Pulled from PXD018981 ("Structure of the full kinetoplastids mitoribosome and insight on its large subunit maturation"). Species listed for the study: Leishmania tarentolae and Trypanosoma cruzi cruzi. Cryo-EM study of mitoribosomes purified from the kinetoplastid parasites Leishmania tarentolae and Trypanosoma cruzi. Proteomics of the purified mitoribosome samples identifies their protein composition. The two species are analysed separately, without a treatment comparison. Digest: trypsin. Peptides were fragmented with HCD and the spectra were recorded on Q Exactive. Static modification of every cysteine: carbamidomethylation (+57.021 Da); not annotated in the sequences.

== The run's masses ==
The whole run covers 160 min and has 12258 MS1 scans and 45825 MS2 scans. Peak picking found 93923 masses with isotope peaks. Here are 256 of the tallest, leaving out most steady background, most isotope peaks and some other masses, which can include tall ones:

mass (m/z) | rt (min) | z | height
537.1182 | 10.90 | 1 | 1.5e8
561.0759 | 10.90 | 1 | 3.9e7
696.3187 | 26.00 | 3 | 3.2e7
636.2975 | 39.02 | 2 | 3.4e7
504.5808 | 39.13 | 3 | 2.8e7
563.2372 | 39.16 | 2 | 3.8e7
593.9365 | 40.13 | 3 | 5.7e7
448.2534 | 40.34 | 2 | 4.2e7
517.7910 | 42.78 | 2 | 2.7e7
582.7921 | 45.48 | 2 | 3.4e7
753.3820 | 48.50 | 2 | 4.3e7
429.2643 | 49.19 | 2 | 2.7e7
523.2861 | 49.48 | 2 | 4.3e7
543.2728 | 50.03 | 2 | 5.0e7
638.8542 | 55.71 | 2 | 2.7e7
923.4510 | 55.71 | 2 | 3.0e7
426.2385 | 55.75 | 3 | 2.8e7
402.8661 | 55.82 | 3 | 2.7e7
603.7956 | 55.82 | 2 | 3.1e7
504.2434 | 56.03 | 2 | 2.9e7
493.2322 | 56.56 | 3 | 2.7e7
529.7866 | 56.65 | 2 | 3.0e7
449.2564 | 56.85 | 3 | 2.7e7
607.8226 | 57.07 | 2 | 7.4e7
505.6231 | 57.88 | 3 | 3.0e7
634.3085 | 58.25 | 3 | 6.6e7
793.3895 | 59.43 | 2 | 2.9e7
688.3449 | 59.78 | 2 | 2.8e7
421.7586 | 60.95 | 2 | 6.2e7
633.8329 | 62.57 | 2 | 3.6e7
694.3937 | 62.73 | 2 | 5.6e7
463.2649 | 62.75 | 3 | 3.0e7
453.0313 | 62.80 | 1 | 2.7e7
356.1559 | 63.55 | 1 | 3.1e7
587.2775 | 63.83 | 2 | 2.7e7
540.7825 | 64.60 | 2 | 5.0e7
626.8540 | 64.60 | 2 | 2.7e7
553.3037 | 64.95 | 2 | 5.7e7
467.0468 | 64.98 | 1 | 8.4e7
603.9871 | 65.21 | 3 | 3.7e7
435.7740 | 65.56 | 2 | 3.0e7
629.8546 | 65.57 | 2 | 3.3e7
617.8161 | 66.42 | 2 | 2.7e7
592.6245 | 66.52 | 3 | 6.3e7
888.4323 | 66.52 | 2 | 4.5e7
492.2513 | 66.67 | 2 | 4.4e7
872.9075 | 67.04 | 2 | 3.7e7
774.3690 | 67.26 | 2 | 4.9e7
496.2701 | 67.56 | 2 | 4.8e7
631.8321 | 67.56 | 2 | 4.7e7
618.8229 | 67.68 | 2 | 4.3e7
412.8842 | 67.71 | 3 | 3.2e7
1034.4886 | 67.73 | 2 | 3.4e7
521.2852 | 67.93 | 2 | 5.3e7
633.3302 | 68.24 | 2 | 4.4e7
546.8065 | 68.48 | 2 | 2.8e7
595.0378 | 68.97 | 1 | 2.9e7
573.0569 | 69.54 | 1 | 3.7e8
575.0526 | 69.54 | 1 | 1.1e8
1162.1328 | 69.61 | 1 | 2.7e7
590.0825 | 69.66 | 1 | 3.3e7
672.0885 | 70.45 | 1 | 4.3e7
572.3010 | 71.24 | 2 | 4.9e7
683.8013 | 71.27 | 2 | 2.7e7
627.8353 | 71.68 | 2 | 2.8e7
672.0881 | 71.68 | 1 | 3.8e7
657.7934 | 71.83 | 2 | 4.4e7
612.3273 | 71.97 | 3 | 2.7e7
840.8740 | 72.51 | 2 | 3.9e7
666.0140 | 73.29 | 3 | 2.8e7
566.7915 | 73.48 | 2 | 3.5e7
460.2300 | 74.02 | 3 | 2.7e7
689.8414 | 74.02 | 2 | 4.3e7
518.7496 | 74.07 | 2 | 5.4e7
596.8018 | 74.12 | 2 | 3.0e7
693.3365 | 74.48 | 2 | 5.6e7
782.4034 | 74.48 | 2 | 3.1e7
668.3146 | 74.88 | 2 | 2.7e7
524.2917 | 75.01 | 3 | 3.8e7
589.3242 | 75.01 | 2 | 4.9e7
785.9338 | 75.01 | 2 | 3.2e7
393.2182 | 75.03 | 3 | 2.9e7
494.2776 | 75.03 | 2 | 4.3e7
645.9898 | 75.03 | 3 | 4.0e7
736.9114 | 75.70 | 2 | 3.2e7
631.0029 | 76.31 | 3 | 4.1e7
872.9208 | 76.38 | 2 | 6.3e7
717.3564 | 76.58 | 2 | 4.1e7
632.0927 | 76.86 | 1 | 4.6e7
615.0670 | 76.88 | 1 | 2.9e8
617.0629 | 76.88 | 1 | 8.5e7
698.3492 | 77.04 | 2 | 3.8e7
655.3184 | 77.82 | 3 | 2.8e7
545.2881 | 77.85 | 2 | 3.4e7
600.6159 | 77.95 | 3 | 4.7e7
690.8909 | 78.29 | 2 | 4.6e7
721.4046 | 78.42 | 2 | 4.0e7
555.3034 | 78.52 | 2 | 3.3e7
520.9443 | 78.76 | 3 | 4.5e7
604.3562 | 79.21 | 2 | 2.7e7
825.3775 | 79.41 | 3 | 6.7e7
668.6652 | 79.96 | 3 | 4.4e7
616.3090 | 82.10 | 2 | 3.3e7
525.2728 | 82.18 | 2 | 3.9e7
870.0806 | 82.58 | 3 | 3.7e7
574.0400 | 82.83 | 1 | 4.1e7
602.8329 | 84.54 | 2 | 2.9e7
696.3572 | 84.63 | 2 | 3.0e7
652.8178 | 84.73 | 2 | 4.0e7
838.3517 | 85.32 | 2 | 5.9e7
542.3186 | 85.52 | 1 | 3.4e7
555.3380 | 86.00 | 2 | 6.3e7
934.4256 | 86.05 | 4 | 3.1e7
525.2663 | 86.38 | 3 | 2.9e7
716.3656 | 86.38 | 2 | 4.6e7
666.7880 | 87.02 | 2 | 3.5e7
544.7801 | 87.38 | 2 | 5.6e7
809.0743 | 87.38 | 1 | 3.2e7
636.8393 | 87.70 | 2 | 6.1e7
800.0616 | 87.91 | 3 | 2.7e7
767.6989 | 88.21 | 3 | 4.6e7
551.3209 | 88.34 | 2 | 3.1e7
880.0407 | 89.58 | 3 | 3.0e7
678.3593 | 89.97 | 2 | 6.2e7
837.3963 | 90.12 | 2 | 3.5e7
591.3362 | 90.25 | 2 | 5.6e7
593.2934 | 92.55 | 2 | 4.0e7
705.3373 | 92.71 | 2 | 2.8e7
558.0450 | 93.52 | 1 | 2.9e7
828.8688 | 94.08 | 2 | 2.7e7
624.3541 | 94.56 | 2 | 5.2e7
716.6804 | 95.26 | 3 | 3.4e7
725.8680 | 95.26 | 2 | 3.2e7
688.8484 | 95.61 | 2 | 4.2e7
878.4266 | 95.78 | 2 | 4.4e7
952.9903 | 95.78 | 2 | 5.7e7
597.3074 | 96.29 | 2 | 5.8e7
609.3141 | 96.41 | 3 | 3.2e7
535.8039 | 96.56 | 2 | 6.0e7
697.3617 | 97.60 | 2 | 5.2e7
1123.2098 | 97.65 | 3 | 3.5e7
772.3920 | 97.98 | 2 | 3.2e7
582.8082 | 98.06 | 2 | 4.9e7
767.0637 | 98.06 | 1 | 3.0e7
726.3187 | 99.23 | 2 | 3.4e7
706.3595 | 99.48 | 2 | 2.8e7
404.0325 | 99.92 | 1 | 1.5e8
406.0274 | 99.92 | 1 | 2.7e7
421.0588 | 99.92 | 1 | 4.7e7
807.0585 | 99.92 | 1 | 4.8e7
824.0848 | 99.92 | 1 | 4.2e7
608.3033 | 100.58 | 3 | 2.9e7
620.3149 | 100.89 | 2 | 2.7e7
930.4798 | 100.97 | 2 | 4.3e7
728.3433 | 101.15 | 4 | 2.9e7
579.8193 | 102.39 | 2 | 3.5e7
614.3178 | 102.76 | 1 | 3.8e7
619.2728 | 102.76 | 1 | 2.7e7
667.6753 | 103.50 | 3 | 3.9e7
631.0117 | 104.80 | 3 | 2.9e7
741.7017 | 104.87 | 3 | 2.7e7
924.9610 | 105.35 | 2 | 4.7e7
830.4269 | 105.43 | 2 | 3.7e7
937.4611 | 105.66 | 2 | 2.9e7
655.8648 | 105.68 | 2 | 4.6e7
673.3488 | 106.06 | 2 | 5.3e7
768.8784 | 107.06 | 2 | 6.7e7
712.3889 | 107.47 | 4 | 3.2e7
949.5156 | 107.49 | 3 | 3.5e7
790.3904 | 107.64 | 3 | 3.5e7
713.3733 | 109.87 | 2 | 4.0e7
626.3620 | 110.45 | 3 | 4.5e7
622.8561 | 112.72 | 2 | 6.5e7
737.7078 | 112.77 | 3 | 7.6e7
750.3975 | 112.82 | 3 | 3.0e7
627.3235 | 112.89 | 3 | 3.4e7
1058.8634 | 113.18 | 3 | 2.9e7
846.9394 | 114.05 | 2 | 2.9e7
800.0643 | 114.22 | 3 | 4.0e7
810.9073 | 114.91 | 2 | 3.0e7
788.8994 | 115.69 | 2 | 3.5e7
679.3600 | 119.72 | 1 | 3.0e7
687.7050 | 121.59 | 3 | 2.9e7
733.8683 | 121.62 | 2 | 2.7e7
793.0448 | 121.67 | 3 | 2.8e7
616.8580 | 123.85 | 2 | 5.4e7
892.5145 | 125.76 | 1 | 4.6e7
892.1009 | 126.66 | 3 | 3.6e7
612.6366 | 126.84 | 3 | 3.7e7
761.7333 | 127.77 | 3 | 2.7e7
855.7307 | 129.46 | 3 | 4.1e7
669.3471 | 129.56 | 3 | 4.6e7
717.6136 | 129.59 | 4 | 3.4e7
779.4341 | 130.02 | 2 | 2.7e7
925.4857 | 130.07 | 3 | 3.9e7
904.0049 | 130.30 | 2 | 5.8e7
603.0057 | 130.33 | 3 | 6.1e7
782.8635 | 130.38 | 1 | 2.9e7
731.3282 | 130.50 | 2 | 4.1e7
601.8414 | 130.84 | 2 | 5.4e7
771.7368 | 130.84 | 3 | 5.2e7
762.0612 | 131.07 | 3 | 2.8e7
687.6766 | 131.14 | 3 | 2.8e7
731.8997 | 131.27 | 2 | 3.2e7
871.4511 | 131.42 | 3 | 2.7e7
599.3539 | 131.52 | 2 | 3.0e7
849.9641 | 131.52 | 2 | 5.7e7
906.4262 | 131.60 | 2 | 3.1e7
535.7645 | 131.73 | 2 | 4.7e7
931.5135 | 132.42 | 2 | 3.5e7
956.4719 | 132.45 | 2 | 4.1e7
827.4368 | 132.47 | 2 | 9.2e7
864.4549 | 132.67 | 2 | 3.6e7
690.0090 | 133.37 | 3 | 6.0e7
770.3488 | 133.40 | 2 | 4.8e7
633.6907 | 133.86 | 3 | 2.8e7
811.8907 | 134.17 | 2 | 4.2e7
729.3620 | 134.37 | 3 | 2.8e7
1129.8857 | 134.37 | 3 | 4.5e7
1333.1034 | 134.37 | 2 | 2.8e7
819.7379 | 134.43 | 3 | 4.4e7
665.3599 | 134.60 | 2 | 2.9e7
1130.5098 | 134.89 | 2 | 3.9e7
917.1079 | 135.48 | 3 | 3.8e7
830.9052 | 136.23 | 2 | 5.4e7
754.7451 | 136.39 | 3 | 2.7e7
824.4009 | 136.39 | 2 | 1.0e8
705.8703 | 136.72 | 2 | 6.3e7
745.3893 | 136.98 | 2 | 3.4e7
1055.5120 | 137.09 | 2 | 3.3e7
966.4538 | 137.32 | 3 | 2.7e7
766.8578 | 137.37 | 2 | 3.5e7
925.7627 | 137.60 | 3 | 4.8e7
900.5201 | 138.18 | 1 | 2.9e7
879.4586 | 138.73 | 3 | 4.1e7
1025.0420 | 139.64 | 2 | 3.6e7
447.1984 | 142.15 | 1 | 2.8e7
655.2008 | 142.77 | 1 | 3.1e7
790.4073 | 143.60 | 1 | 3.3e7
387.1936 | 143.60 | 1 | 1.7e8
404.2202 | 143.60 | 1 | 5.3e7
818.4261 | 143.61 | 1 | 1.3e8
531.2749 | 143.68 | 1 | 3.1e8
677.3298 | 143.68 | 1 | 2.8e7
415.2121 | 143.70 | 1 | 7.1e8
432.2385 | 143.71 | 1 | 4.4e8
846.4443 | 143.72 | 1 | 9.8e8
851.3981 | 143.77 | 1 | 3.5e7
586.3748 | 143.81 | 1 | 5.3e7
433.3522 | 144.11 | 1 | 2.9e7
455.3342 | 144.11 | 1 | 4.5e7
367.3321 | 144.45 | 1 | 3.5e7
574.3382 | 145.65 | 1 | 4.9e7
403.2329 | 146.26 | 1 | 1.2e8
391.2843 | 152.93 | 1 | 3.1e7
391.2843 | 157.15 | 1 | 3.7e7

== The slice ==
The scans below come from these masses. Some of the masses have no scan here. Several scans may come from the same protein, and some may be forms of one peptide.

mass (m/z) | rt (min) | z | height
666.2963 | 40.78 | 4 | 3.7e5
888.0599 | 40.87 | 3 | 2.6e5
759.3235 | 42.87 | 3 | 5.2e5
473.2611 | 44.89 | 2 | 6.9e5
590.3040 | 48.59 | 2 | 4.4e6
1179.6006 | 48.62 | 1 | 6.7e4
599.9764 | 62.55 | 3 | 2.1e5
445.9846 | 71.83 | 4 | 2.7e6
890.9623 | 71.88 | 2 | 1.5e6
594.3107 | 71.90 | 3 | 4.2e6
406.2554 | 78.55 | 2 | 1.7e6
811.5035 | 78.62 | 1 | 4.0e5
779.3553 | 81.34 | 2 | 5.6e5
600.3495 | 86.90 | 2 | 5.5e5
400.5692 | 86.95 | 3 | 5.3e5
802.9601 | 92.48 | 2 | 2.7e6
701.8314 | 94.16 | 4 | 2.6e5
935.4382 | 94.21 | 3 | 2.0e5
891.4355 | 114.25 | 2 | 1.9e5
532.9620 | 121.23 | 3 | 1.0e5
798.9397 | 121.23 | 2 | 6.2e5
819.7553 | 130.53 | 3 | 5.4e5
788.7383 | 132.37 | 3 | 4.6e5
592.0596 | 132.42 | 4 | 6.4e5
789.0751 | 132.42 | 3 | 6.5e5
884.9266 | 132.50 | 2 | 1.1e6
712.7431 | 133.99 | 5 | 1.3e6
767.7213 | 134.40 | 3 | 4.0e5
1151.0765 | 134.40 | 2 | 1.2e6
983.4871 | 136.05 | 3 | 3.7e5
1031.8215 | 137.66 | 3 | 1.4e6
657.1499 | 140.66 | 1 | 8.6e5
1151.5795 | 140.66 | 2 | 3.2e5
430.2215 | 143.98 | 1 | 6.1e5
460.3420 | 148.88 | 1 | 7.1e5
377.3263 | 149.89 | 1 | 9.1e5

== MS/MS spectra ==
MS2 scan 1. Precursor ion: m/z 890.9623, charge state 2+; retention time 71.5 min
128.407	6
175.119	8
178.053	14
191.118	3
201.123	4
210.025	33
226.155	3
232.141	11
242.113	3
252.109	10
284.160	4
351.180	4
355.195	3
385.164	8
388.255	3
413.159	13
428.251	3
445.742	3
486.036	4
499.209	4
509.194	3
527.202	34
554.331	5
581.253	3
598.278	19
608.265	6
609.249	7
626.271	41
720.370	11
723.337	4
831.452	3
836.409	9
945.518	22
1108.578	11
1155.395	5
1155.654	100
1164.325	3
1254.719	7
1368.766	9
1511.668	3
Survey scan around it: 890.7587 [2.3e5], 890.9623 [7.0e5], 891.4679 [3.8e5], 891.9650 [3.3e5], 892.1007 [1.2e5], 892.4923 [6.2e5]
Peak identities: y1 175.119, int. PK 226.155, y2 232.141, int. HN 252.109, int. HNV 351.180, a4 385.164, b4 413.159, a5 499.209, b5-H2O 509.194, b5 527.202, a6 598.278, b6-H2O 608.265, b6-NH3 609.249, b6 626.271, y6 720.370, b8 836.409, y8 945.518, y10 1155.654, y11 1254.719, y12 1368.766
Peptide call: GSMHNVPIPKPYVEGR
Reliability: very high
Other possibilities: none

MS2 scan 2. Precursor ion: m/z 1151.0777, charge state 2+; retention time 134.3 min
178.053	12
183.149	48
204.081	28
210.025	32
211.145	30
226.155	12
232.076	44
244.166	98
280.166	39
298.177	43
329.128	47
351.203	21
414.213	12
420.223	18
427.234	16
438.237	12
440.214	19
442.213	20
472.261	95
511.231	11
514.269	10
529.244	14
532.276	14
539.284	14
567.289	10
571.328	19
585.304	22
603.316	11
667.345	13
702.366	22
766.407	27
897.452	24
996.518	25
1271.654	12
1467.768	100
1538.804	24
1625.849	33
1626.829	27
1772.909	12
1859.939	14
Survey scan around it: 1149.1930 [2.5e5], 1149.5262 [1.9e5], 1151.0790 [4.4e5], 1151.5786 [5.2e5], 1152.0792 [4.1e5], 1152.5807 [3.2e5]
Peak identities: int. PL-CO 183.149, a2 204.081, int. PL 211.145, y2-H2O 226.155, b2 232.076, y2 244.166, int. PLS-H2O 280.166, int. PLS 298.177, b3 329.128, int. PVNE 440.214, b4 442.213, y4 472.261, b5-H2O 511.231, b5 529.244, int. PLSFS 532.276, int. PVNEV 539.284, y5 571.328, int. PLSFSA 603.316, int. PVNEVQ 667.345, y6 702.366, y11 1271.654, y13 1467.768, y14 1538.804, y15 1625.849, y16 1772.909, y17 1859.939
Peptide call: CAPLSFSAPVNEVQVMVPMPK
Reliability: very high
Other possibilities: none

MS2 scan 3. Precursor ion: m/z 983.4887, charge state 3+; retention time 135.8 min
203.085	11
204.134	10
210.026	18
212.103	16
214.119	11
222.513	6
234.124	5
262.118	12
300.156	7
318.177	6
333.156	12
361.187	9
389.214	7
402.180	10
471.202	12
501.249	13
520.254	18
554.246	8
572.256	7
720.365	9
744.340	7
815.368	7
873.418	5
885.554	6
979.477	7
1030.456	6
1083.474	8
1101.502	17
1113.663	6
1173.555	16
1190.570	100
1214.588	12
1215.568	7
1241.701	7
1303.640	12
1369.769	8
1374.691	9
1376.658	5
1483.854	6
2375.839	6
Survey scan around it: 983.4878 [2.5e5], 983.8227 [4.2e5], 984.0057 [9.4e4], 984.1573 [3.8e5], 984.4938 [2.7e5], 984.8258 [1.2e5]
Peak identities: b2 203.085, y2 204.134, int. PN 212.103, int. VN 214.119, int. NF-CO 234.124, int. NF 262.118, y3 318.177, int. NFA 333.156, int. VNF 361.187, y4 389.214, b4 402.180, int. PNMQ 471.202, b5 501.249, y5 520.254, y7 720.365, b7 744.340, b8 815.368, y9 979.477, b11 1030.456, b12-H2O 1083.474, b12 1101.502, y11-NH3 1173.555, y11 1190.570, b13 1214.588, y12 1303.640, y13 1374.691
Peptide call: AMAQVDQAGTGAIVNFAIPNMQTVMANGK
Reliability: very high
Other possibilities: none

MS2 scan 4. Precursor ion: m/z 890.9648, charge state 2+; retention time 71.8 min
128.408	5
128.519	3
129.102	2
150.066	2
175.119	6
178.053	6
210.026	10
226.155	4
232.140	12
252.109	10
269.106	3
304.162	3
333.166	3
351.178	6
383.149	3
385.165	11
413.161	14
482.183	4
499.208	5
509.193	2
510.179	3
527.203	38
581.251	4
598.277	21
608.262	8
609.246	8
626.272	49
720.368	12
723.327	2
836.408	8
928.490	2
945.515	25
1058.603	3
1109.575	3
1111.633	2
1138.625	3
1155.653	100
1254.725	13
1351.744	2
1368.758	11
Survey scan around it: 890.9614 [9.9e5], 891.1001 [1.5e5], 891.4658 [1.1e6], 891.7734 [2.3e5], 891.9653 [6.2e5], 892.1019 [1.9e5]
Same precursor as scan 1 and at about the same time. Recurring here: that scan's b8, y1, y2, y6, y8, y10, y11 and y12.
Peak identities: y1 175.119, int. PK 226.155, y2 232.140, int. HN 252.109, int. MH 269.106, int. HNV 351.178, int. MHN 383.149, a4 385.165, b4 413.161, a5 499.208, b5-H2O 509.193, b5-NH3 510.179, b5 527.203, a6 598.277, b6-H2O 608.262, b6-NH3 609.246, b6 626.272, y6 720.368, b7 723.327, b8 836.408, y8-NH3 928.490, y8 945.515, y9 1058.603, y10-NH3 1138.625, y10 1155.653, y11 1254.725, y12-NH3 1351.744, y12 1368.758
Peptide call: GSMHNVPIPKPYVEGR
Reliability: very high
Other possibilities: none

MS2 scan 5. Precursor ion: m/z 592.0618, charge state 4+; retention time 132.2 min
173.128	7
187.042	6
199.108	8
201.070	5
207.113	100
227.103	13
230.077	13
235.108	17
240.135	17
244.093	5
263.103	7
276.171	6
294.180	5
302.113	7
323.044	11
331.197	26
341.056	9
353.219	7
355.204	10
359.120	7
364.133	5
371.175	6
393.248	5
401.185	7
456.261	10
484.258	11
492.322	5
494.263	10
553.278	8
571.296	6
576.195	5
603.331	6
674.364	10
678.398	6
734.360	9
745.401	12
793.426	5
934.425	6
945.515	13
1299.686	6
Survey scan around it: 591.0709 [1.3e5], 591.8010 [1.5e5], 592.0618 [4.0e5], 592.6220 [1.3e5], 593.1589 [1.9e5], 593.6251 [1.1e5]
Peak identities: int. PAA 240.135, int. PAAI 353.219, y3 355.204, b4 371.175, y4 456.261, b5 484.258, b6-H2O 553.278, b6 571.296, y5 603.331, y6 674.364, b7 734.360, y7 745.401, b9-H2O 934.425, y9 945.515, y12 1299.686
Peptide call: MPAAISYMSIPEKSLAAFTHAK picked at isotope +1
Reliability: very high
Other possibilities: none

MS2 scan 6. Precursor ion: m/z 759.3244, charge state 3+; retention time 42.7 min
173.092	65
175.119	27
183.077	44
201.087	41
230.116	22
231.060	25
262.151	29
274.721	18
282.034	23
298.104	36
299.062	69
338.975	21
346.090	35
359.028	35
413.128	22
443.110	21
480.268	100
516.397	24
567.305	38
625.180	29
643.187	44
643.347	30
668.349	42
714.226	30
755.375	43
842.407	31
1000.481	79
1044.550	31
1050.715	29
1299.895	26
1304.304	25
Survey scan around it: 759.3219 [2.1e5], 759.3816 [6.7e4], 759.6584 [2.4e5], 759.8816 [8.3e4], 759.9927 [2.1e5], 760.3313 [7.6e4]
Peak identities: a2 173.092, y1 175.119, b2-H2O 183.077, b2 201.087, int. TQ 230.116, int. DD 231.060, b3-H2O 298.104, int. DDD 346.090, b4-H2O 413.128, y4 480.268, y5 567.305, b6-H2O 643.187, y6 668.349, b7-H2O 714.226, y7 755.375, y8 842.407, y10 1000.481
Peptide call: EADDDDAVESTQGTSSTSPHAR
Reliability: high
Other possibilities: none

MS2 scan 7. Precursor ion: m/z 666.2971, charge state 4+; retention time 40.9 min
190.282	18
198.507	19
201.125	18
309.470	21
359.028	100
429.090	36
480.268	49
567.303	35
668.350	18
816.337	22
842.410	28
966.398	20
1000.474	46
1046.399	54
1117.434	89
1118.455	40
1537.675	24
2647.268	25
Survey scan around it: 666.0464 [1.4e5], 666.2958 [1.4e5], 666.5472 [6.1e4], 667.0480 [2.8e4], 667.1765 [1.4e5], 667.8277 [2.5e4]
Peak identities: y4 480.268, y5 567.303, y6 668.350, b8 816.337, y8 842.410, y10 1000.474, b10 1046.399, b11 1117.434
Peptide call: GATREADDDDAVESTQGTSSTSPHAR picked at isotope +1
Reliability: high
Other possibilities: none

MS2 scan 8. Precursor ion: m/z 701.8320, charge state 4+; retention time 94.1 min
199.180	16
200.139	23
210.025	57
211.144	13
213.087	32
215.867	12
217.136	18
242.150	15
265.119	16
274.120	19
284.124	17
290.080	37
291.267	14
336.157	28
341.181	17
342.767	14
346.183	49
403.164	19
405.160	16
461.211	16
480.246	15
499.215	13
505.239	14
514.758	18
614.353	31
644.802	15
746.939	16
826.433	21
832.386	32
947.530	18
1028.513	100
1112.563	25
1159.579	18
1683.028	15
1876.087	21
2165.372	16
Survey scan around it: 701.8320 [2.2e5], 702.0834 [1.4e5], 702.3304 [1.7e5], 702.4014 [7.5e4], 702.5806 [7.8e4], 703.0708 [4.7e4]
Peak identities: b2 200.139, int. PDA 284.124, y3 346.183, int. LCE 403.164, int. MLC 405.160, y4 461.211, int. PDASGA 499.215, y9(2+) 514.758, b6 614.353, y11(2+) 644.802, b8 826.433, y7 832.386, y9 1028.513, b12 1112.563
Peptide call: AKEVSVPDASGAMLCEMPVENKDGNR
Reliability: high
Other possibilities: none

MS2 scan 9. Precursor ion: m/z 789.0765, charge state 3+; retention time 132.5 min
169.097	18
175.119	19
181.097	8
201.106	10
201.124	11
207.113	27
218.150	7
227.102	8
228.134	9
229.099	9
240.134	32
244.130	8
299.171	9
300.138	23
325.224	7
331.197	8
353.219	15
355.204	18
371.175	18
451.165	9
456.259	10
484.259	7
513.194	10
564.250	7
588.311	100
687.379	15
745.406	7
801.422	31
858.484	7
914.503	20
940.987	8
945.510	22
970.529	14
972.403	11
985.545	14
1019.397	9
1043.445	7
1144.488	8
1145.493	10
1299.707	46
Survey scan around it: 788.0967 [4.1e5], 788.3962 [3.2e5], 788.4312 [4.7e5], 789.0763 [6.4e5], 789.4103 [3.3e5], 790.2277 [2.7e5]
Peak identities: a2 201.106, y2-NH3 201.124, y2 218.150, b2 229.099, int. PAA 240.134, b3 300.138, int. PAAI 353.219, y3 355.204, b4 371.175, y4 456.259, b5 484.259, y7 745.406, y8 858.484, y17(2+) 940.987, y9 945.510, y12 1299.707
Peptide call: MPAAISYMSIPEKSLAAFTHAK picked at isotope +1
Reliability: very high
Other possibilities: none

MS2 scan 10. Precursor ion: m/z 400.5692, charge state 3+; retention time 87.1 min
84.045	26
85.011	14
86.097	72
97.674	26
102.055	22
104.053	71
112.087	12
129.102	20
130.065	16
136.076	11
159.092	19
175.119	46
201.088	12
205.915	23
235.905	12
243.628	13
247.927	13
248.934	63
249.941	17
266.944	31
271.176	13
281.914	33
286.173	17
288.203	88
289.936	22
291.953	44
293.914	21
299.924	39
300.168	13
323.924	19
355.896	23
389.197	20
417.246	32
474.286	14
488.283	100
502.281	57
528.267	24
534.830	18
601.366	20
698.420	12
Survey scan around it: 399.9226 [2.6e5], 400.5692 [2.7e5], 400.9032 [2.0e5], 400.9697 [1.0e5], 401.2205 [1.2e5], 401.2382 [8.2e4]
Peak identities: immonium E-H2O 84.045, immonium L/I 86.097, immonium E 102.055, immonium M 104.053, immonium R-NH3 112.087, y1 175.119, int. AE 201.088, y2-NH3 271.176, y2 288.203, b5(2+) 300.168, b3 389.197, y3 417.246, a4 474.286, y4 488.283, b4 502.281, y9(2+) 534.830, y5 601.366, y6 698.420
Peptide call: MTRLPLAELR
Reliability: very high
Other possibilities: none

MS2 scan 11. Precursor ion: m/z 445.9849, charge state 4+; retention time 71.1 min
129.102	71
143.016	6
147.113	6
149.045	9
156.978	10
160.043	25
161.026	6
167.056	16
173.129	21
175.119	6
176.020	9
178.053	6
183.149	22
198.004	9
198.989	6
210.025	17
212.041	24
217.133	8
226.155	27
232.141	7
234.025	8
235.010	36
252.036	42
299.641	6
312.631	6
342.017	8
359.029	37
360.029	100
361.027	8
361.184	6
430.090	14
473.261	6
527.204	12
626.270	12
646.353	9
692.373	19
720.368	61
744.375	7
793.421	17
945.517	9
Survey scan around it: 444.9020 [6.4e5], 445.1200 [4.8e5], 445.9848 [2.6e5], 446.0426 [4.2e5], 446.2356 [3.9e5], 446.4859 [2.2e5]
The same neutral mass as scan 1, in a different charge state and at about the same time. Recurring here: scan 1's b5, b6, y1, y2, y6 and y8.
Peak identities: y1 175.119, y2 232.141, y3 361.184, y8(2+) 473.261, b5 527.204, b6 626.270, y6 720.368, y8 945.517
Peptide call: GSMHNVPIPKPYVEGR
Reliability: high
Other possibilities: none

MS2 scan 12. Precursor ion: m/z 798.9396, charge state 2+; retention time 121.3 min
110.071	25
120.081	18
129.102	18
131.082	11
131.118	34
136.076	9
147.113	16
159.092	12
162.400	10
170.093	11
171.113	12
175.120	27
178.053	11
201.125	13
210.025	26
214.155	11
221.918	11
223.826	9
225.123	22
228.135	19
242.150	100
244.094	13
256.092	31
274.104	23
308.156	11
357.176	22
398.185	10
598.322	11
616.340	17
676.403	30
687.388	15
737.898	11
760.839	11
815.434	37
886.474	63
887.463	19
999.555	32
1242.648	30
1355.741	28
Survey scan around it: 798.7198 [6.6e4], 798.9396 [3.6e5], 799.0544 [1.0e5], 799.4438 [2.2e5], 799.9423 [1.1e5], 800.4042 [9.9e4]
Peak identities: int. AV 171.113, y1 175.120, a2 214.155, b2-NH3 225.123, int. LN 228.135, b2 242.150, int. NE 244.094, int. LNE 357.176, b5 598.322, y6 616.340, y7 687.388, y8 815.434, y9 886.474, y10 999.555, y12 1242.648, y13 1355.741
Peptide call: LQLNEIAQAEAAAVR
Reliability: very high
Other possibilities: none

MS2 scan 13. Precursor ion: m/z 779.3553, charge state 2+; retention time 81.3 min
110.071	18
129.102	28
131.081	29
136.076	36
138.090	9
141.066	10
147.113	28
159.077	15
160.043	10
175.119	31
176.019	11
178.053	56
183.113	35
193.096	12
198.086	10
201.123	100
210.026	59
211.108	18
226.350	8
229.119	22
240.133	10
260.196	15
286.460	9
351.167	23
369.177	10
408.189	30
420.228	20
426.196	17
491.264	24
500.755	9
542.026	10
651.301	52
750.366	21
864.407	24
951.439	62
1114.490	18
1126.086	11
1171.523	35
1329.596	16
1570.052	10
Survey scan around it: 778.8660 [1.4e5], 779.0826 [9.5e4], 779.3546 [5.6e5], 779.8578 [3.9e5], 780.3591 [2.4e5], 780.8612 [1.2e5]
Peak identities: y1-H2O 129.102, int. GT-CO 131.081, immonium Y 136.076, int. GT-H2O 141.066, y1 147.113, int. GT 159.077, a2 201.123, b2-H2O 211.108, b2 229.119, y2 260.196, b4-H2O 369.177, y3 420.228, b5-H2O 426.196, y4 491.264, y5 651.301, y6 750.366, y7 864.407, y8 951.439, y10 1171.523, y12 1329.596
Peptide call: EVGTGYSNVCACLK
Reliability: very high
Other possibilities: none

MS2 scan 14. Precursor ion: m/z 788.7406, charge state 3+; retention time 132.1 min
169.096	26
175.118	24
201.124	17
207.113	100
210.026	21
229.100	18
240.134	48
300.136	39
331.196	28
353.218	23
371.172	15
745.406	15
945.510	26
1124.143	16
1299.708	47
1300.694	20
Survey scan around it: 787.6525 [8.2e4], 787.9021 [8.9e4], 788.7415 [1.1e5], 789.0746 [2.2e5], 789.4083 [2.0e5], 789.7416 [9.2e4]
Peak identities: y2-NH3 201.124, b2 229.100, int. PAA 240.134, b3 300.136, int. PAAI 353.218, b4 371.172, y7 745.406, y9 945.510, y12 1299.708
Peptide call: MPAAISYMSIPEKSLAAFTHAK
Reliability: high
Other possibilities: none

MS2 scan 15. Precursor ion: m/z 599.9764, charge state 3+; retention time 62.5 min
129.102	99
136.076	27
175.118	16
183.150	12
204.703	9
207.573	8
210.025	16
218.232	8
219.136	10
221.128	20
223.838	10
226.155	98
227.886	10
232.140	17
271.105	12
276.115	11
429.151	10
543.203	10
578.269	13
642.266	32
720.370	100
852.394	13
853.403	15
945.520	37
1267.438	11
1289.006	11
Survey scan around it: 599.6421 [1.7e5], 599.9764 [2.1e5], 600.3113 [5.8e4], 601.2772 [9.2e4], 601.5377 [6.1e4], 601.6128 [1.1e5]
Peak identities: immonium Y 136.076, y1 175.118, int. PK 226.155, y2 232.140, b4 429.151, b5 543.203, b6-CH4SO 578.269, b6 642.266, y6 720.370, b8 852.394, b8 M+1 853.403, y8 945.520
Peptide call: GSM[Oxidation]HNVPIPKPYVEGR picked at isotope +1
Reliability: high
Other possibilities: none

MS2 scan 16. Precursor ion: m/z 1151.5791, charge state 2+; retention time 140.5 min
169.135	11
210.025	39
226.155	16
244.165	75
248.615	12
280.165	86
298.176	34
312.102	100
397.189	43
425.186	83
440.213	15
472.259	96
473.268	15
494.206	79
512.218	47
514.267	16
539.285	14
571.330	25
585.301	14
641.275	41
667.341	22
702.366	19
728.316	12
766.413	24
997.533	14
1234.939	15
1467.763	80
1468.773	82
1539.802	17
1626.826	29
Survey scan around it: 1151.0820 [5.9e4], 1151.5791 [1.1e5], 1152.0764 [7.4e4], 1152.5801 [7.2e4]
Peak identities: y2-H2O 226.155, y2 244.165, int. PLS-H2O 280.165, int. PLS 298.176, int. PVNE 440.213, y4 472.259, int. PVNEV 539.285, y5 571.330, int. PVNEVQ 667.341, y6 702.366, y13 1467.763, y13 M+1 1468.773
Peptide call: CAPLSFSAPVNEVQVMVPMPK picked at isotope +1
Reliability: moderate
Other possibilities: CAPLSFSAPVN[Deamidated]EVQVMVPMPK (very low)
The 1 Da shift has two readings: isotope or deamidation.

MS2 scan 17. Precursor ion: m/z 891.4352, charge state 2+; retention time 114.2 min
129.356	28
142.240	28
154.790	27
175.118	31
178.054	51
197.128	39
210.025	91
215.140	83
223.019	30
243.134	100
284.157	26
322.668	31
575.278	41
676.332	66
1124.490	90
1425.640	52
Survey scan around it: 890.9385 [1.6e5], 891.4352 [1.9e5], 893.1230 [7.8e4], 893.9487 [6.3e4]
Peak identities: y1 175.118, a2 215.140, b2 243.134, y5 575.278, y6 676.332, y10 1124.490, y13 1425.640
Peptide call: EIISTIDFADTPESSR picked at isotope +1
Reliability: high
Other possibilities: none

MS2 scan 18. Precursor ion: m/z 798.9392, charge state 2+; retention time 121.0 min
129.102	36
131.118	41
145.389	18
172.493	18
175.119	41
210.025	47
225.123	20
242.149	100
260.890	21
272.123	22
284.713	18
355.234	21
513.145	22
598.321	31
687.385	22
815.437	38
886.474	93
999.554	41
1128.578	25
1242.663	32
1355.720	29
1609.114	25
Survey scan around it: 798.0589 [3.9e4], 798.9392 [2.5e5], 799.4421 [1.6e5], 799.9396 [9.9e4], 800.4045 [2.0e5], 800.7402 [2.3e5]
The same precursor as scan 12 and at about the same time. The peaks in common include that scan's b5, y1, y7, y8, y9, y10, y12 and y13.
Peak identities: y1 175.119, b2-NH3 225.123, b2 242.149, int. AEA 272.123, b3 355.234, b5 598.321, y7 687.385, y8 815.437, y9 886.474, y10 999.554, y12 1242.663, y13 1355.720
Peptide call: LQLNEIAQAEAAAVR
Reliability: very high
Other possibilities: none

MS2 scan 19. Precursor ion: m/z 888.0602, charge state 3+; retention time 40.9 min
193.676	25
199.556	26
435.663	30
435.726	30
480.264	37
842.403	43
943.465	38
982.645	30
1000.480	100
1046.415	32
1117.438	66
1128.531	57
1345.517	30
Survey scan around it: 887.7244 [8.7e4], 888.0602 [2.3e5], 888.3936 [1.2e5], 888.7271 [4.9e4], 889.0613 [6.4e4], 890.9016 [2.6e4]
Peak identities: y4 480.264, y8 842.403, y9 943.465, y10 1000.480, b10 1046.415, b11 1117.438, y11 1128.531
Peptide call: GATREADDDDAVESTQGTSSTSPHAR picked at isotope +1
Reliability: high
Other possibilities: none

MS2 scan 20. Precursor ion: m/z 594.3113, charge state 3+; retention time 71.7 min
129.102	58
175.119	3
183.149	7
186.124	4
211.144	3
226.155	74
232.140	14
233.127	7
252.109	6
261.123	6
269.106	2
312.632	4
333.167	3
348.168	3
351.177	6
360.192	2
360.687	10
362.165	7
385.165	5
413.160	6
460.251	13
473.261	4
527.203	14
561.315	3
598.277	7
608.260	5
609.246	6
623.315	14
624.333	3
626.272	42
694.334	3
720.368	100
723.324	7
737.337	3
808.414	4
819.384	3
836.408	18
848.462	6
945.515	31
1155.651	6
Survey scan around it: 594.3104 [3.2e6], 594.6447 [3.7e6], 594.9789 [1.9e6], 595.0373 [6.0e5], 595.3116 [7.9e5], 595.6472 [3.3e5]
Same neutral mass as scan 11, in a different charge state. Recurring here: scan 11's b5, b6, y1, y2, y6, y8 and y8(2+).
Peak identities: y1 175.119, int. PI-CO 183.149, int. PI 211.144, int. PK 226.155, y2 232.140, int. PY-CO 233.127, int. HN 252.109, int. PY 261.123, int. MH 269.106, int. HNV 351.177, int. PYV 360.192, y6(2+) 360.687, b7(2+) 362.165, a4 385.165, b4 413.160, y4 460.251, y8(2+) 473.261, b5 527.203, a6 598.277, b6-H2O 608.260, b6-NH3 609.246, y5 623.315, b6 626.272, y6 720.368, b7 723.324, a8 808.414, b8-NH3 819.384, b8 836.408, y7 848.462, y8 945.515, y10 1155.651
Peptide call: GSMHNVPIPKPYVEGR
Reliability: very high
Other possibilities: none

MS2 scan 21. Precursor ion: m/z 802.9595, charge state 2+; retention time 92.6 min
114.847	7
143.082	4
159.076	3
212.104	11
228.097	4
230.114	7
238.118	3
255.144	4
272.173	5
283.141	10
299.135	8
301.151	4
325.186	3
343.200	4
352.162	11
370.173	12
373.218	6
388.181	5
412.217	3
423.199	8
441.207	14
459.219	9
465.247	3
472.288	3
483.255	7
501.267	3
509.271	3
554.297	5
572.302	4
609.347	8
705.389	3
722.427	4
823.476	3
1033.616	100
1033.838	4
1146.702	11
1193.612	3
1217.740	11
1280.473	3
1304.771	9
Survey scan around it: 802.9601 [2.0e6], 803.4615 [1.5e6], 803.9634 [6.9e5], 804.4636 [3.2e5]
Peak identities: b2 143.082, int. AS 159.076, b3-H2O 212.104, b3 230.114, y2-NH3 255.144, y2 272.173, b4-H2O 283.141, b4 301.151, int. ASAL 343.200, b5-H2O 370.173, y3 373.218, b5 388.181, b6-H2O 441.207, b6 459.219, y4 472.288, b7-H2O 554.297, b7 572.302, y5 609.347, y6 722.427, y7 823.476, y9 1033.616, y10 1146.702, y11 1217.740, y12 1304.771
Peptide call: AASASALPLTLHVTPR
Reliability: very high
Other possibilities: none

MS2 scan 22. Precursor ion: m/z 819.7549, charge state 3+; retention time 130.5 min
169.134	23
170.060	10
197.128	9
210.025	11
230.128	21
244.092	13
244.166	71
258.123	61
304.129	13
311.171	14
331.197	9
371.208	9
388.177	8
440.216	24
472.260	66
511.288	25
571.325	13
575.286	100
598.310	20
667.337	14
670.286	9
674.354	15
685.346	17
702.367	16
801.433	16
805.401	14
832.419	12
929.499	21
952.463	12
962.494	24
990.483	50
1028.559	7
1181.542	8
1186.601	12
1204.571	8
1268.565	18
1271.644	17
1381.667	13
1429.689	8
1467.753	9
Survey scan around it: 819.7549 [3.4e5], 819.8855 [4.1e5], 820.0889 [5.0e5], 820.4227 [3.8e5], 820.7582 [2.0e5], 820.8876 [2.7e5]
Compared with scan 2, this peptide measures about 156.10 Da heavier. Recurring here: scan 2's y2, y4, y5, y6, y11 and y13. Moved by the same mass: scan 2's b2 to 388.177 (b3 here), b4 to 598.310 (b5 here), b5 to 685.346 (b6 here).
Peak identities: int. PV-CO 169.134, int. PV 197.128, int. NE 244.092, y2 244.166, int. PVN 311.171, b3 388.177, int. PVNE 440.216, y4 472.260, y5 571.325, b5 598.310, b6-H2O 667.337, b6 685.346, y6 702.367, y7 801.433, b7 832.419, y8 929.499, a9 962.494, b9 990.483, y9 1028.559, b11 1186.601, y11 1271.644, b13 1429.689, y13 1467.753
Peptide call: RCAPLSFSAPVNEVQVMVPMPK
Reliability: very high
Other possibilities: none

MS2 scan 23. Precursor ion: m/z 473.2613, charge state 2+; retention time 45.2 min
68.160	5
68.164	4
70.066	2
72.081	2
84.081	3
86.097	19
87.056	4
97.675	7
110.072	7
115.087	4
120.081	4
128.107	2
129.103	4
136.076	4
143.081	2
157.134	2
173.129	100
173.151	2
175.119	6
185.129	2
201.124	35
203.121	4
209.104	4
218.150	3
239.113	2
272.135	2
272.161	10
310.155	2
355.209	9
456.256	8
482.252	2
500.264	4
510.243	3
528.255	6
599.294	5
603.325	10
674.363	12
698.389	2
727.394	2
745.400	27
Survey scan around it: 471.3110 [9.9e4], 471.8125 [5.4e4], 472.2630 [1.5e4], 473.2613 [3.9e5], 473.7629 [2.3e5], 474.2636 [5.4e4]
Peak identities: immonium K-NH3 84.081, immonium L/I 86.097, immonium H 110.072, int. AA-CO 115.087, immonium F 120.081, y1-H2O 129.103, int. AA 143.081, int. LA-CO 157.134, a2 173.129, int. LA 185.129, b2 201.124, int. HA 209.104, y2 218.150, int. TH 239.113, b3 272.161, y3 355.209, y4 456.256, y5 603.325, y6 674.363, y7-H2O 727.394, y7 745.400
Peptide call: SLAAFTHAK
Reliability: very high
Other possibilities: none

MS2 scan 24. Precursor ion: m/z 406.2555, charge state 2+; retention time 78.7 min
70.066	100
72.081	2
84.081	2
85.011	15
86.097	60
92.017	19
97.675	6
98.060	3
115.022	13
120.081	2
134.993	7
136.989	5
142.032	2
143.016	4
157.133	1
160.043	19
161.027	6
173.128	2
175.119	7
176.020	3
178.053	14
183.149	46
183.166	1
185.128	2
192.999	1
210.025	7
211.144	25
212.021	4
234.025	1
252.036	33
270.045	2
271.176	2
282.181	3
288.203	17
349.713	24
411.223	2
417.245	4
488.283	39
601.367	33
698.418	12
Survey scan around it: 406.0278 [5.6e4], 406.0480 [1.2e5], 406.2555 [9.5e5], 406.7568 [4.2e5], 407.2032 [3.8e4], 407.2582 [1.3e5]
Against scan 10, the neutral mass is about 388.19 Da lighter. Shared peaks include scan 10's y1, y2, y3, y4, y5 and y6.
Peak identities: immonium P 70.066, immonium L/I 86.097, int. LA-CO 157.133, y1 175.119, a2 183.149, int. LA 185.128, b2 211.144, y2-NH3 271.176, int. PLA 282.181, y2 288.203, y6(2+) 349.713, int. PLAE 411.223, y3 417.245, y4 488.283, y5 601.367, y6 698.418
Peptide call: LPLAELR
Reliability: very high
Other possibilities: none

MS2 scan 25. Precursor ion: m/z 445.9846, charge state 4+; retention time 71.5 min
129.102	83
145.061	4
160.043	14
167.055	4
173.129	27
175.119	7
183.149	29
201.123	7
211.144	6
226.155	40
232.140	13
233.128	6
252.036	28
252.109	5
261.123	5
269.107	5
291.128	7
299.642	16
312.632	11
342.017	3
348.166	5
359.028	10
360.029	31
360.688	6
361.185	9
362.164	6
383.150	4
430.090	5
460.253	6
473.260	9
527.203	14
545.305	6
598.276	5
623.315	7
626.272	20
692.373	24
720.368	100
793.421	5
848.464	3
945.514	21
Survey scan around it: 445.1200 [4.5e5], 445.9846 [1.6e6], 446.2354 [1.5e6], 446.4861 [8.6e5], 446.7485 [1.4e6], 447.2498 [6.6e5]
The same neutral mass as scan 1, in a different charge state and at about the same time. The peaks in common include that scan's b5, b6, y1, y2, y6 and y8.
Peak identities: b2 145.061, y1 175.119, y2 232.140, y6(2+) 360.688, y3 361.185, b7(2+) 362.164, int. MHN 383.150, y4 460.253, y8(2+) 473.260, b5 527.203, a6 598.276, y5 623.315, b6 626.272, y6 720.368, y7 848.464, y8 945.514
Peptide call: GSMHNVPIPKPYVEGR
Reliability: very high
Other possibilities: none

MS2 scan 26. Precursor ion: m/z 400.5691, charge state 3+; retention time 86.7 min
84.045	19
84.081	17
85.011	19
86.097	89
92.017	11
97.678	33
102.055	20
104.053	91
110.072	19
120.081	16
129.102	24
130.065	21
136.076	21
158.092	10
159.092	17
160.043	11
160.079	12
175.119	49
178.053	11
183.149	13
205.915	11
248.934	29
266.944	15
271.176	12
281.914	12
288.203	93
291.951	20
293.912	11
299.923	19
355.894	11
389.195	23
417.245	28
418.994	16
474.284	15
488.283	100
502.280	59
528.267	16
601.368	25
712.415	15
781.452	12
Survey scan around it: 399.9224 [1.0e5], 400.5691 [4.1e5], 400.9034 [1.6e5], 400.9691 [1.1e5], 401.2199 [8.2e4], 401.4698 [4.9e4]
Same precursor as scan 10 and at about the same time. The peaks in common include that scan's b3, b4, y1, y2, y3, y4 and y5.
Peak identities: immonium E-H2O 84.045, immonium L/I 86.097, immonium E 102.055, immonium M 104.053, y1-NH3 158.092, y1 175.119, y2-NH3 271.176, y2 288.203, b3 389.195, y3 417.245, a4 474.284, y4 488.283, b4 502.280, y5 601.368, b6 712.415
Peptide call: MTRLPLAELR
Reliability: very high
Other possibilities: none

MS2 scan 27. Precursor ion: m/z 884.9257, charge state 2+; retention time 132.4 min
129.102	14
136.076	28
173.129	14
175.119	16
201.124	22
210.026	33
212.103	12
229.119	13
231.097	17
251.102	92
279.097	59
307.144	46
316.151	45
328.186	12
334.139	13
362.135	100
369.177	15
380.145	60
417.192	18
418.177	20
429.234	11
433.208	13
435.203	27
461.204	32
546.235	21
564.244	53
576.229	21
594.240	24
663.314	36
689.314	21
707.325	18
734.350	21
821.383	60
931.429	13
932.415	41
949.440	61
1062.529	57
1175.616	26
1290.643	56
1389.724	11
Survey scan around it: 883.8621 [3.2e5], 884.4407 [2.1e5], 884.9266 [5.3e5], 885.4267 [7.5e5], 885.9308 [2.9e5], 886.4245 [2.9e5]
Peak identities: y1-H2O 129.102, immonium Y 136.076, int. TV-CO 173.129, int. TV 201.124, int. DL 229.119, a2 251.102, b2 279.097, y2 307.144, int. TVD 316.151, int. VDL 328.186, b3-H2O 362.135, b3 380.145, y3-H2O 417.192, y3-NH3 418.177, int. TVDL 429.234, y3 435.203, b4-H2O 461.204, y4-H2O 546.235, y4 564.244, b5-H2O 576.229, b5 594.240, y5 663.314, b6-H2O 689.314, b6 707.325, y6 734.350, y7 821.383, y8-NH3 932.415, y8 949.440, y9 1062.529, y10 1175.616, y11 1290.643
Peptide call: DYTVDLIQSAVEQCK
Reliability: very high
Other possibilities: none

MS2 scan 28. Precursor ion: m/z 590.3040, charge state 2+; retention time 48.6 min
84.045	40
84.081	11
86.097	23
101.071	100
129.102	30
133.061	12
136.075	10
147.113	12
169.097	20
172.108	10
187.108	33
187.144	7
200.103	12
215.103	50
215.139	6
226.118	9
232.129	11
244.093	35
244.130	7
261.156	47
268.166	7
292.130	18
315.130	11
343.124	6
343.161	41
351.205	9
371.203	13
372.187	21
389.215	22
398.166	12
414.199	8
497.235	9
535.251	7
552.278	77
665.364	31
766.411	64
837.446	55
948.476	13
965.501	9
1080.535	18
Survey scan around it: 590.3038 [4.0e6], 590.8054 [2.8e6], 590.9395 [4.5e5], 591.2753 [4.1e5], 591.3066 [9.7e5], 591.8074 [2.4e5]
Peak identities: immonium Q-NH3 84.045, immonium K-NH3 84.081, immonium L/I 86.097, immonium Q 101.071, y1-H2O 129.102, immonium Y 136.075, y1 147.113, int. QA-CO 172.108, a2 187.108, int. TI-CO 187.144, int. QA 200.103, b2 215.103, int. TI 215.139, int. DQ 244.093, y2-NH3 244.130, y2 261.156, int. YQ 292.130, int. DQA 315.130, b3 343.161, y3-H2O 371.203, y3-NH3 372.187, y3 389.215, b4 414.199, b5-H2O 497.235, y4-NH3 535.251, y4 552.278, y5 665.364, y6 766.411, y7 837.446, y8-NH3 948.476, y8 965.501, y9 1080.535
Peptide call: VDQATIYQNK
Reliability: very high
Other possibilities: none

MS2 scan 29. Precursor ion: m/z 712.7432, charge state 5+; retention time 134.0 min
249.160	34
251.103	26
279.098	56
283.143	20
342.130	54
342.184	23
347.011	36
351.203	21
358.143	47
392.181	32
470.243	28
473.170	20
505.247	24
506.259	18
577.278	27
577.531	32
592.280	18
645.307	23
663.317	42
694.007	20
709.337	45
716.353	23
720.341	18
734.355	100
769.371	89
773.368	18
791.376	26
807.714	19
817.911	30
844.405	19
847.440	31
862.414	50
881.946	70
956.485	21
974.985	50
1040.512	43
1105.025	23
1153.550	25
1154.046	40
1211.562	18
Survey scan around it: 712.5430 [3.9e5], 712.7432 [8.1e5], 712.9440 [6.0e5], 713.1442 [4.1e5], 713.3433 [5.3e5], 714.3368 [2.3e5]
Peak identities: int. YS 251.103, int. YD 279.098, int. DPE 342.130, int. PLM 342.184, int. PEM 358.143, int. LYD 392.181, b5 470.243, int. DPEM 473.170, int. PLMY 505.247, int. PLMYS 592.280, int. PLMYSA 663.317, y18(3+) 694.007, b7 720.341, y20(3+) 769.371, b8-H2O 773.368, b8 791.376, y21(3+) 807.714, y14(2+) 817.911, b9-H2O 844.405, b9 862.414, y16(2+) 881.946, y8 956.485, y17(2+) 974.985, y18(2+) 1040.512, y19(2+) 1105.025, y20(2+) 1153.550, y20(2+) M+1 1154.046
Peptide call: GAPLMYSAALYDPEMWGAHLDALENTTREHAK picked at isotope +1
Reliability: high
Other possibilities: none

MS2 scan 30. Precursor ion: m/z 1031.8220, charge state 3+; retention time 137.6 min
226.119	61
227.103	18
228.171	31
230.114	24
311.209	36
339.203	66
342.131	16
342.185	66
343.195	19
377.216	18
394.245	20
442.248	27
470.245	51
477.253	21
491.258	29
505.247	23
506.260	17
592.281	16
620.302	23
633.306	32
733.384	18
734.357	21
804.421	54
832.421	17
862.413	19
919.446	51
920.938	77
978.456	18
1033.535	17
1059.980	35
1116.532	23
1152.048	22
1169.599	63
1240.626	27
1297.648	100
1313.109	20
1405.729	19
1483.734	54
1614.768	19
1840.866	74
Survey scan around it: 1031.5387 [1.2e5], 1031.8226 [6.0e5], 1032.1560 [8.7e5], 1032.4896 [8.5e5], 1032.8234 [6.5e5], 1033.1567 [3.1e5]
Peak identities: b3 226.119, int. PE 227.103, int. SAA 230.114, a4 311.209, b4 339.203, int. DPE 342.131, int. PLM 342.185, y3 377.216, a5 442.248, b5 470.245, y4 491.258, int. PLMY 505.247, int. PLMYS 592.281, y5 620.302, b6 633.306, y6 733.384, y7 804.421, b9 862.413, y8 919.446, y16(2+) 920.938, y17(2+) 978.456, y18(2+) 1059.980, y19(2+) 1116.532, y20(2+) 1152.048, y10 1169.599, y11 1240.626, y12 1297.648, y13 1483.734, y14 1614.768, y16 1840.866
Peptide call: GAPLMYSAALYDPEMWGAHLDALENTTR
Reliability: very high
Other possibilities: none

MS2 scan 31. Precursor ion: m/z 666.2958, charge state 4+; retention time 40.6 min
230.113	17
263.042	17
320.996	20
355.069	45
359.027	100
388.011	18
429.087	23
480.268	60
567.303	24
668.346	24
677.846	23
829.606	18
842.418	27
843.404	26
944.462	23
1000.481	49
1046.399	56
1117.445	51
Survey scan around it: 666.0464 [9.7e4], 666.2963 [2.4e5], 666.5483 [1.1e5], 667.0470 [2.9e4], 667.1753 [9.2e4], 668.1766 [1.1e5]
Peak identities: b3 230.113, y4 480.268, y5 567.303, y6 668.346, y8 842.418, y10 1000.481, b10 1046.399, b11 1117.445
Peptide call: GATREADDDDAVESTQGTSSTSPHAR picked at isotope +1
Reliability: high
Other possibilities: none

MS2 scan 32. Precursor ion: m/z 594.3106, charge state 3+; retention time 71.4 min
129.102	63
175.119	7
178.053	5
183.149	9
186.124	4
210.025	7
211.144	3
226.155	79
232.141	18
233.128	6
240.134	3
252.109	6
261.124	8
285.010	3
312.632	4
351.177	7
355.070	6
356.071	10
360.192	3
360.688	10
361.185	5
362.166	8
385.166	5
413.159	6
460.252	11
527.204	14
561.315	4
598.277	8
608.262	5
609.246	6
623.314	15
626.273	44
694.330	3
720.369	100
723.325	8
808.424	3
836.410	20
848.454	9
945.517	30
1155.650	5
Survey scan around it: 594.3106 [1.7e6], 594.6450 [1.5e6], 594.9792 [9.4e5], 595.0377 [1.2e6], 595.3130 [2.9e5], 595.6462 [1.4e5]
The same neutral mass as scan 1, at another charge and at about the same time. The peaks in common include that scan's b5, b6, b8, y1, y2, y6, y8 and y10.
Peak identities: y1 175.119, int. PI-CO 183.149, int. PI 211.144, int. PK 226.155, y2 232.141, int. PY-CO 233.128, int. HN 252.109, int. PY 261.124, int. HNV 351.177, int. PYV 360.192, y6(2+) 360.688, y3 361.185, b7(2+) 362.166, a4 385.166, b4 413.159, y4 460.252, b5 527.204, a6 598.277, b6-H2O 608.262, b6-NH3 609.246, y5 623.314, b6 626.273, y6 720.369, b7 723.325, b8 836.410, y8 945.517, y10 1155.650
Peptide call: GSMHNVPIPKPYVEGR
Reliability: very high
Other possibilities: none

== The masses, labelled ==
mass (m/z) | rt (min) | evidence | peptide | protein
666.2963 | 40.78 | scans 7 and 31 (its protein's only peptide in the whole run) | GATREADDDDAVESTQGTSSTSPHAR picked at isotope +1 | Uncharacterized protein (A0A640KFF5) (rests on one peptide)
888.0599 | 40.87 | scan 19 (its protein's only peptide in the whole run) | GATREADDDDAVESTQGTSSTSPHAR picked at isotope +1 | Uncharacterized protein (A0A640KFF5) (rests on one peptide)
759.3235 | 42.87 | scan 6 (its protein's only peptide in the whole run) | EADDDDAVESTQGTSSTSPHAR | Uncharacterized protein (A0A640KFF5) (rests on one peptide)
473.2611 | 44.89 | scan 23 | SLAAFTHAK | DUF4139 domain-containing protein (A0A640KLL7)
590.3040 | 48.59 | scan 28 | VDQATIYQNK | DUF4139 domain-containing protein (A0A640KLL7)
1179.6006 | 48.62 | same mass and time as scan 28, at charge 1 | VDQATIYQNK | DUF4139 domain-containing protein (A0A640KLL7)
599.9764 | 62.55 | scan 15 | GSM[Oxidation]HNVPIPKPYVEGR picked at isotope +1 | Uncharacterized protein (A0A640KBM2)
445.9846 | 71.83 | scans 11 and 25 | GSMHNVPIPKPYVEGR | Uncharacterized protein (A0A640KBM2)
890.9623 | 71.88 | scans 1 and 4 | GSMHNVPIPKPYVEGR | Uncharacterized protein (A0A640KBM2)
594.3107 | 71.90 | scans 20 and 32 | GSMHNVPIPKPYVEGR | Uncharacterized protein (A0A640KBM2)
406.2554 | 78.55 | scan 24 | LPLAELR | DUF4139 domain-containing protein (A0A640KLL7)
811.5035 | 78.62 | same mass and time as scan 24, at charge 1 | LPLAELR | DUF4139 domain-containing protein (A0A640KLL7)
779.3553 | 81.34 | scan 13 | EVGTGYSNVCACLK | BAR domain-containing protein (A0A640KMU0)
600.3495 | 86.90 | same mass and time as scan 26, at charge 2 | MTRLPLAELR | DUF4139 domain-containing protein (A0A640KLL7)
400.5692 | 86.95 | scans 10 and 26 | MTRLPLAELR | DUF4139 domain-containing protein (A0A640KLL7)
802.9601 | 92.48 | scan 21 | AASASALPLTLHVTPR | DUF4139 domain-containing protein (A0A640KLL7)
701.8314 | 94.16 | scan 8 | AKEVSVPDASGAMLCEMPVENKDGNR | BAR domain-containing protein (A0A640KMU0)
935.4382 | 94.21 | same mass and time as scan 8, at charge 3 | AKEVSVPDASGAMLCEMPVENKDGNR | BAR domain-containing protein (A0A640KMU0)
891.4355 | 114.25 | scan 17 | EIISTIDFADTPESSR picked at isotope +1 | BAR domain-containing protein (A0A640KMU0)
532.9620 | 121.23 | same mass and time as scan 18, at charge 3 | LQLNEIAQAEAAAVR | DUF4139 domain-containing protein (A0A640KLL7)
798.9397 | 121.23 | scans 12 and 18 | LQLNEIAQAEAAAVR | DUF4139 domain-containing protein (A0A640KLL7)
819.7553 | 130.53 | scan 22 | RCAPLSFSAPVNEVQVMVPMPK | DUF4139 domain-containing protein (A0A640KLL7)
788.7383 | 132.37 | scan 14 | MPAAISYMSIPEKSLAAFTHAK | DUF4139 domain-containing protein (A0A640KLL7)
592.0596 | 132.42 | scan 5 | MPAAISYMSIPEKSLAAFTHAK picked at isotope +1 | DUF4139 domain-containing protein (A0A640KLL7)
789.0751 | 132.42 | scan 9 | MPAAISYMSIPEKSLAAFTHAK picked at isotope +1 | DUF4139 domain-containing protein (A0A640KLL7)
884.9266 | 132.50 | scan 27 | DYTVDLIQSAVEQCK | DUF4139 domain-containing protein (A0A640KLL7)
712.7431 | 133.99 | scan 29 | GAPLMYSAALYDPEMWGAHLDALENTTREHAK picked at isotope +1 | DUF4139 domain-containing protein (A0A640KLL7)
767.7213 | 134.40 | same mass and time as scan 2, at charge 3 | CAPLSFSAPVNEVQVMVPMPK | DUF4139 domain-containing protein (A0A640KLL7)
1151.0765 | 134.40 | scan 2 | CAPLSFSAPVNEVQVMVPMPK | DUF4139 domain-containing protein (A0A640KLL7)
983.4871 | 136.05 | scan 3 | AMAQVDQAGTGAIVNFAIPNMQTVMANGK | DUF4139 domain-containing protein (A0A640KLL7)
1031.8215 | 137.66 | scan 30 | GAPLMYSAALYDPEMWGAHLDALENTTR | DUF4139 domain-containing protein (A0A640KLL7)
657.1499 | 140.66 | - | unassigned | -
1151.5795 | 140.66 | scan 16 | CAPLSFSAPVNEVQVMVPMPK picked at isotope +1 (uncertain) | DUF4139 domain-containing protein (A0A640KLL7)
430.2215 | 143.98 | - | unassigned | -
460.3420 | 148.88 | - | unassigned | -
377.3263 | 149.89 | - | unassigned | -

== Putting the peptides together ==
- Scans 2, 3, 5, 9, 10, 12, 14, 16, 18, 21, 22, 23, 24, 26, 27, 28, 29 and 30: 13 peptides of DUF4139 domain-containing protein (LtaPh_2922300, A0A640KLL7). These scans cover residues 11-36, 41-62, 154-215 and 397-457 of its 640 residues.
- Scans 6, 7, 19 and 31: 2 peptides of Uncharacterized protein (LtaPh_0809600, A0A640KFF5). These scans cover residues 164-189 of its 390 residues.
- Scans 8, 13 and 17: 3 peptides of BAR domain-containing protein (LtaPh_2312300, A0A640KMU0). These scans cover residues 60-73, 247-262 and 271-296 of its 307 residues.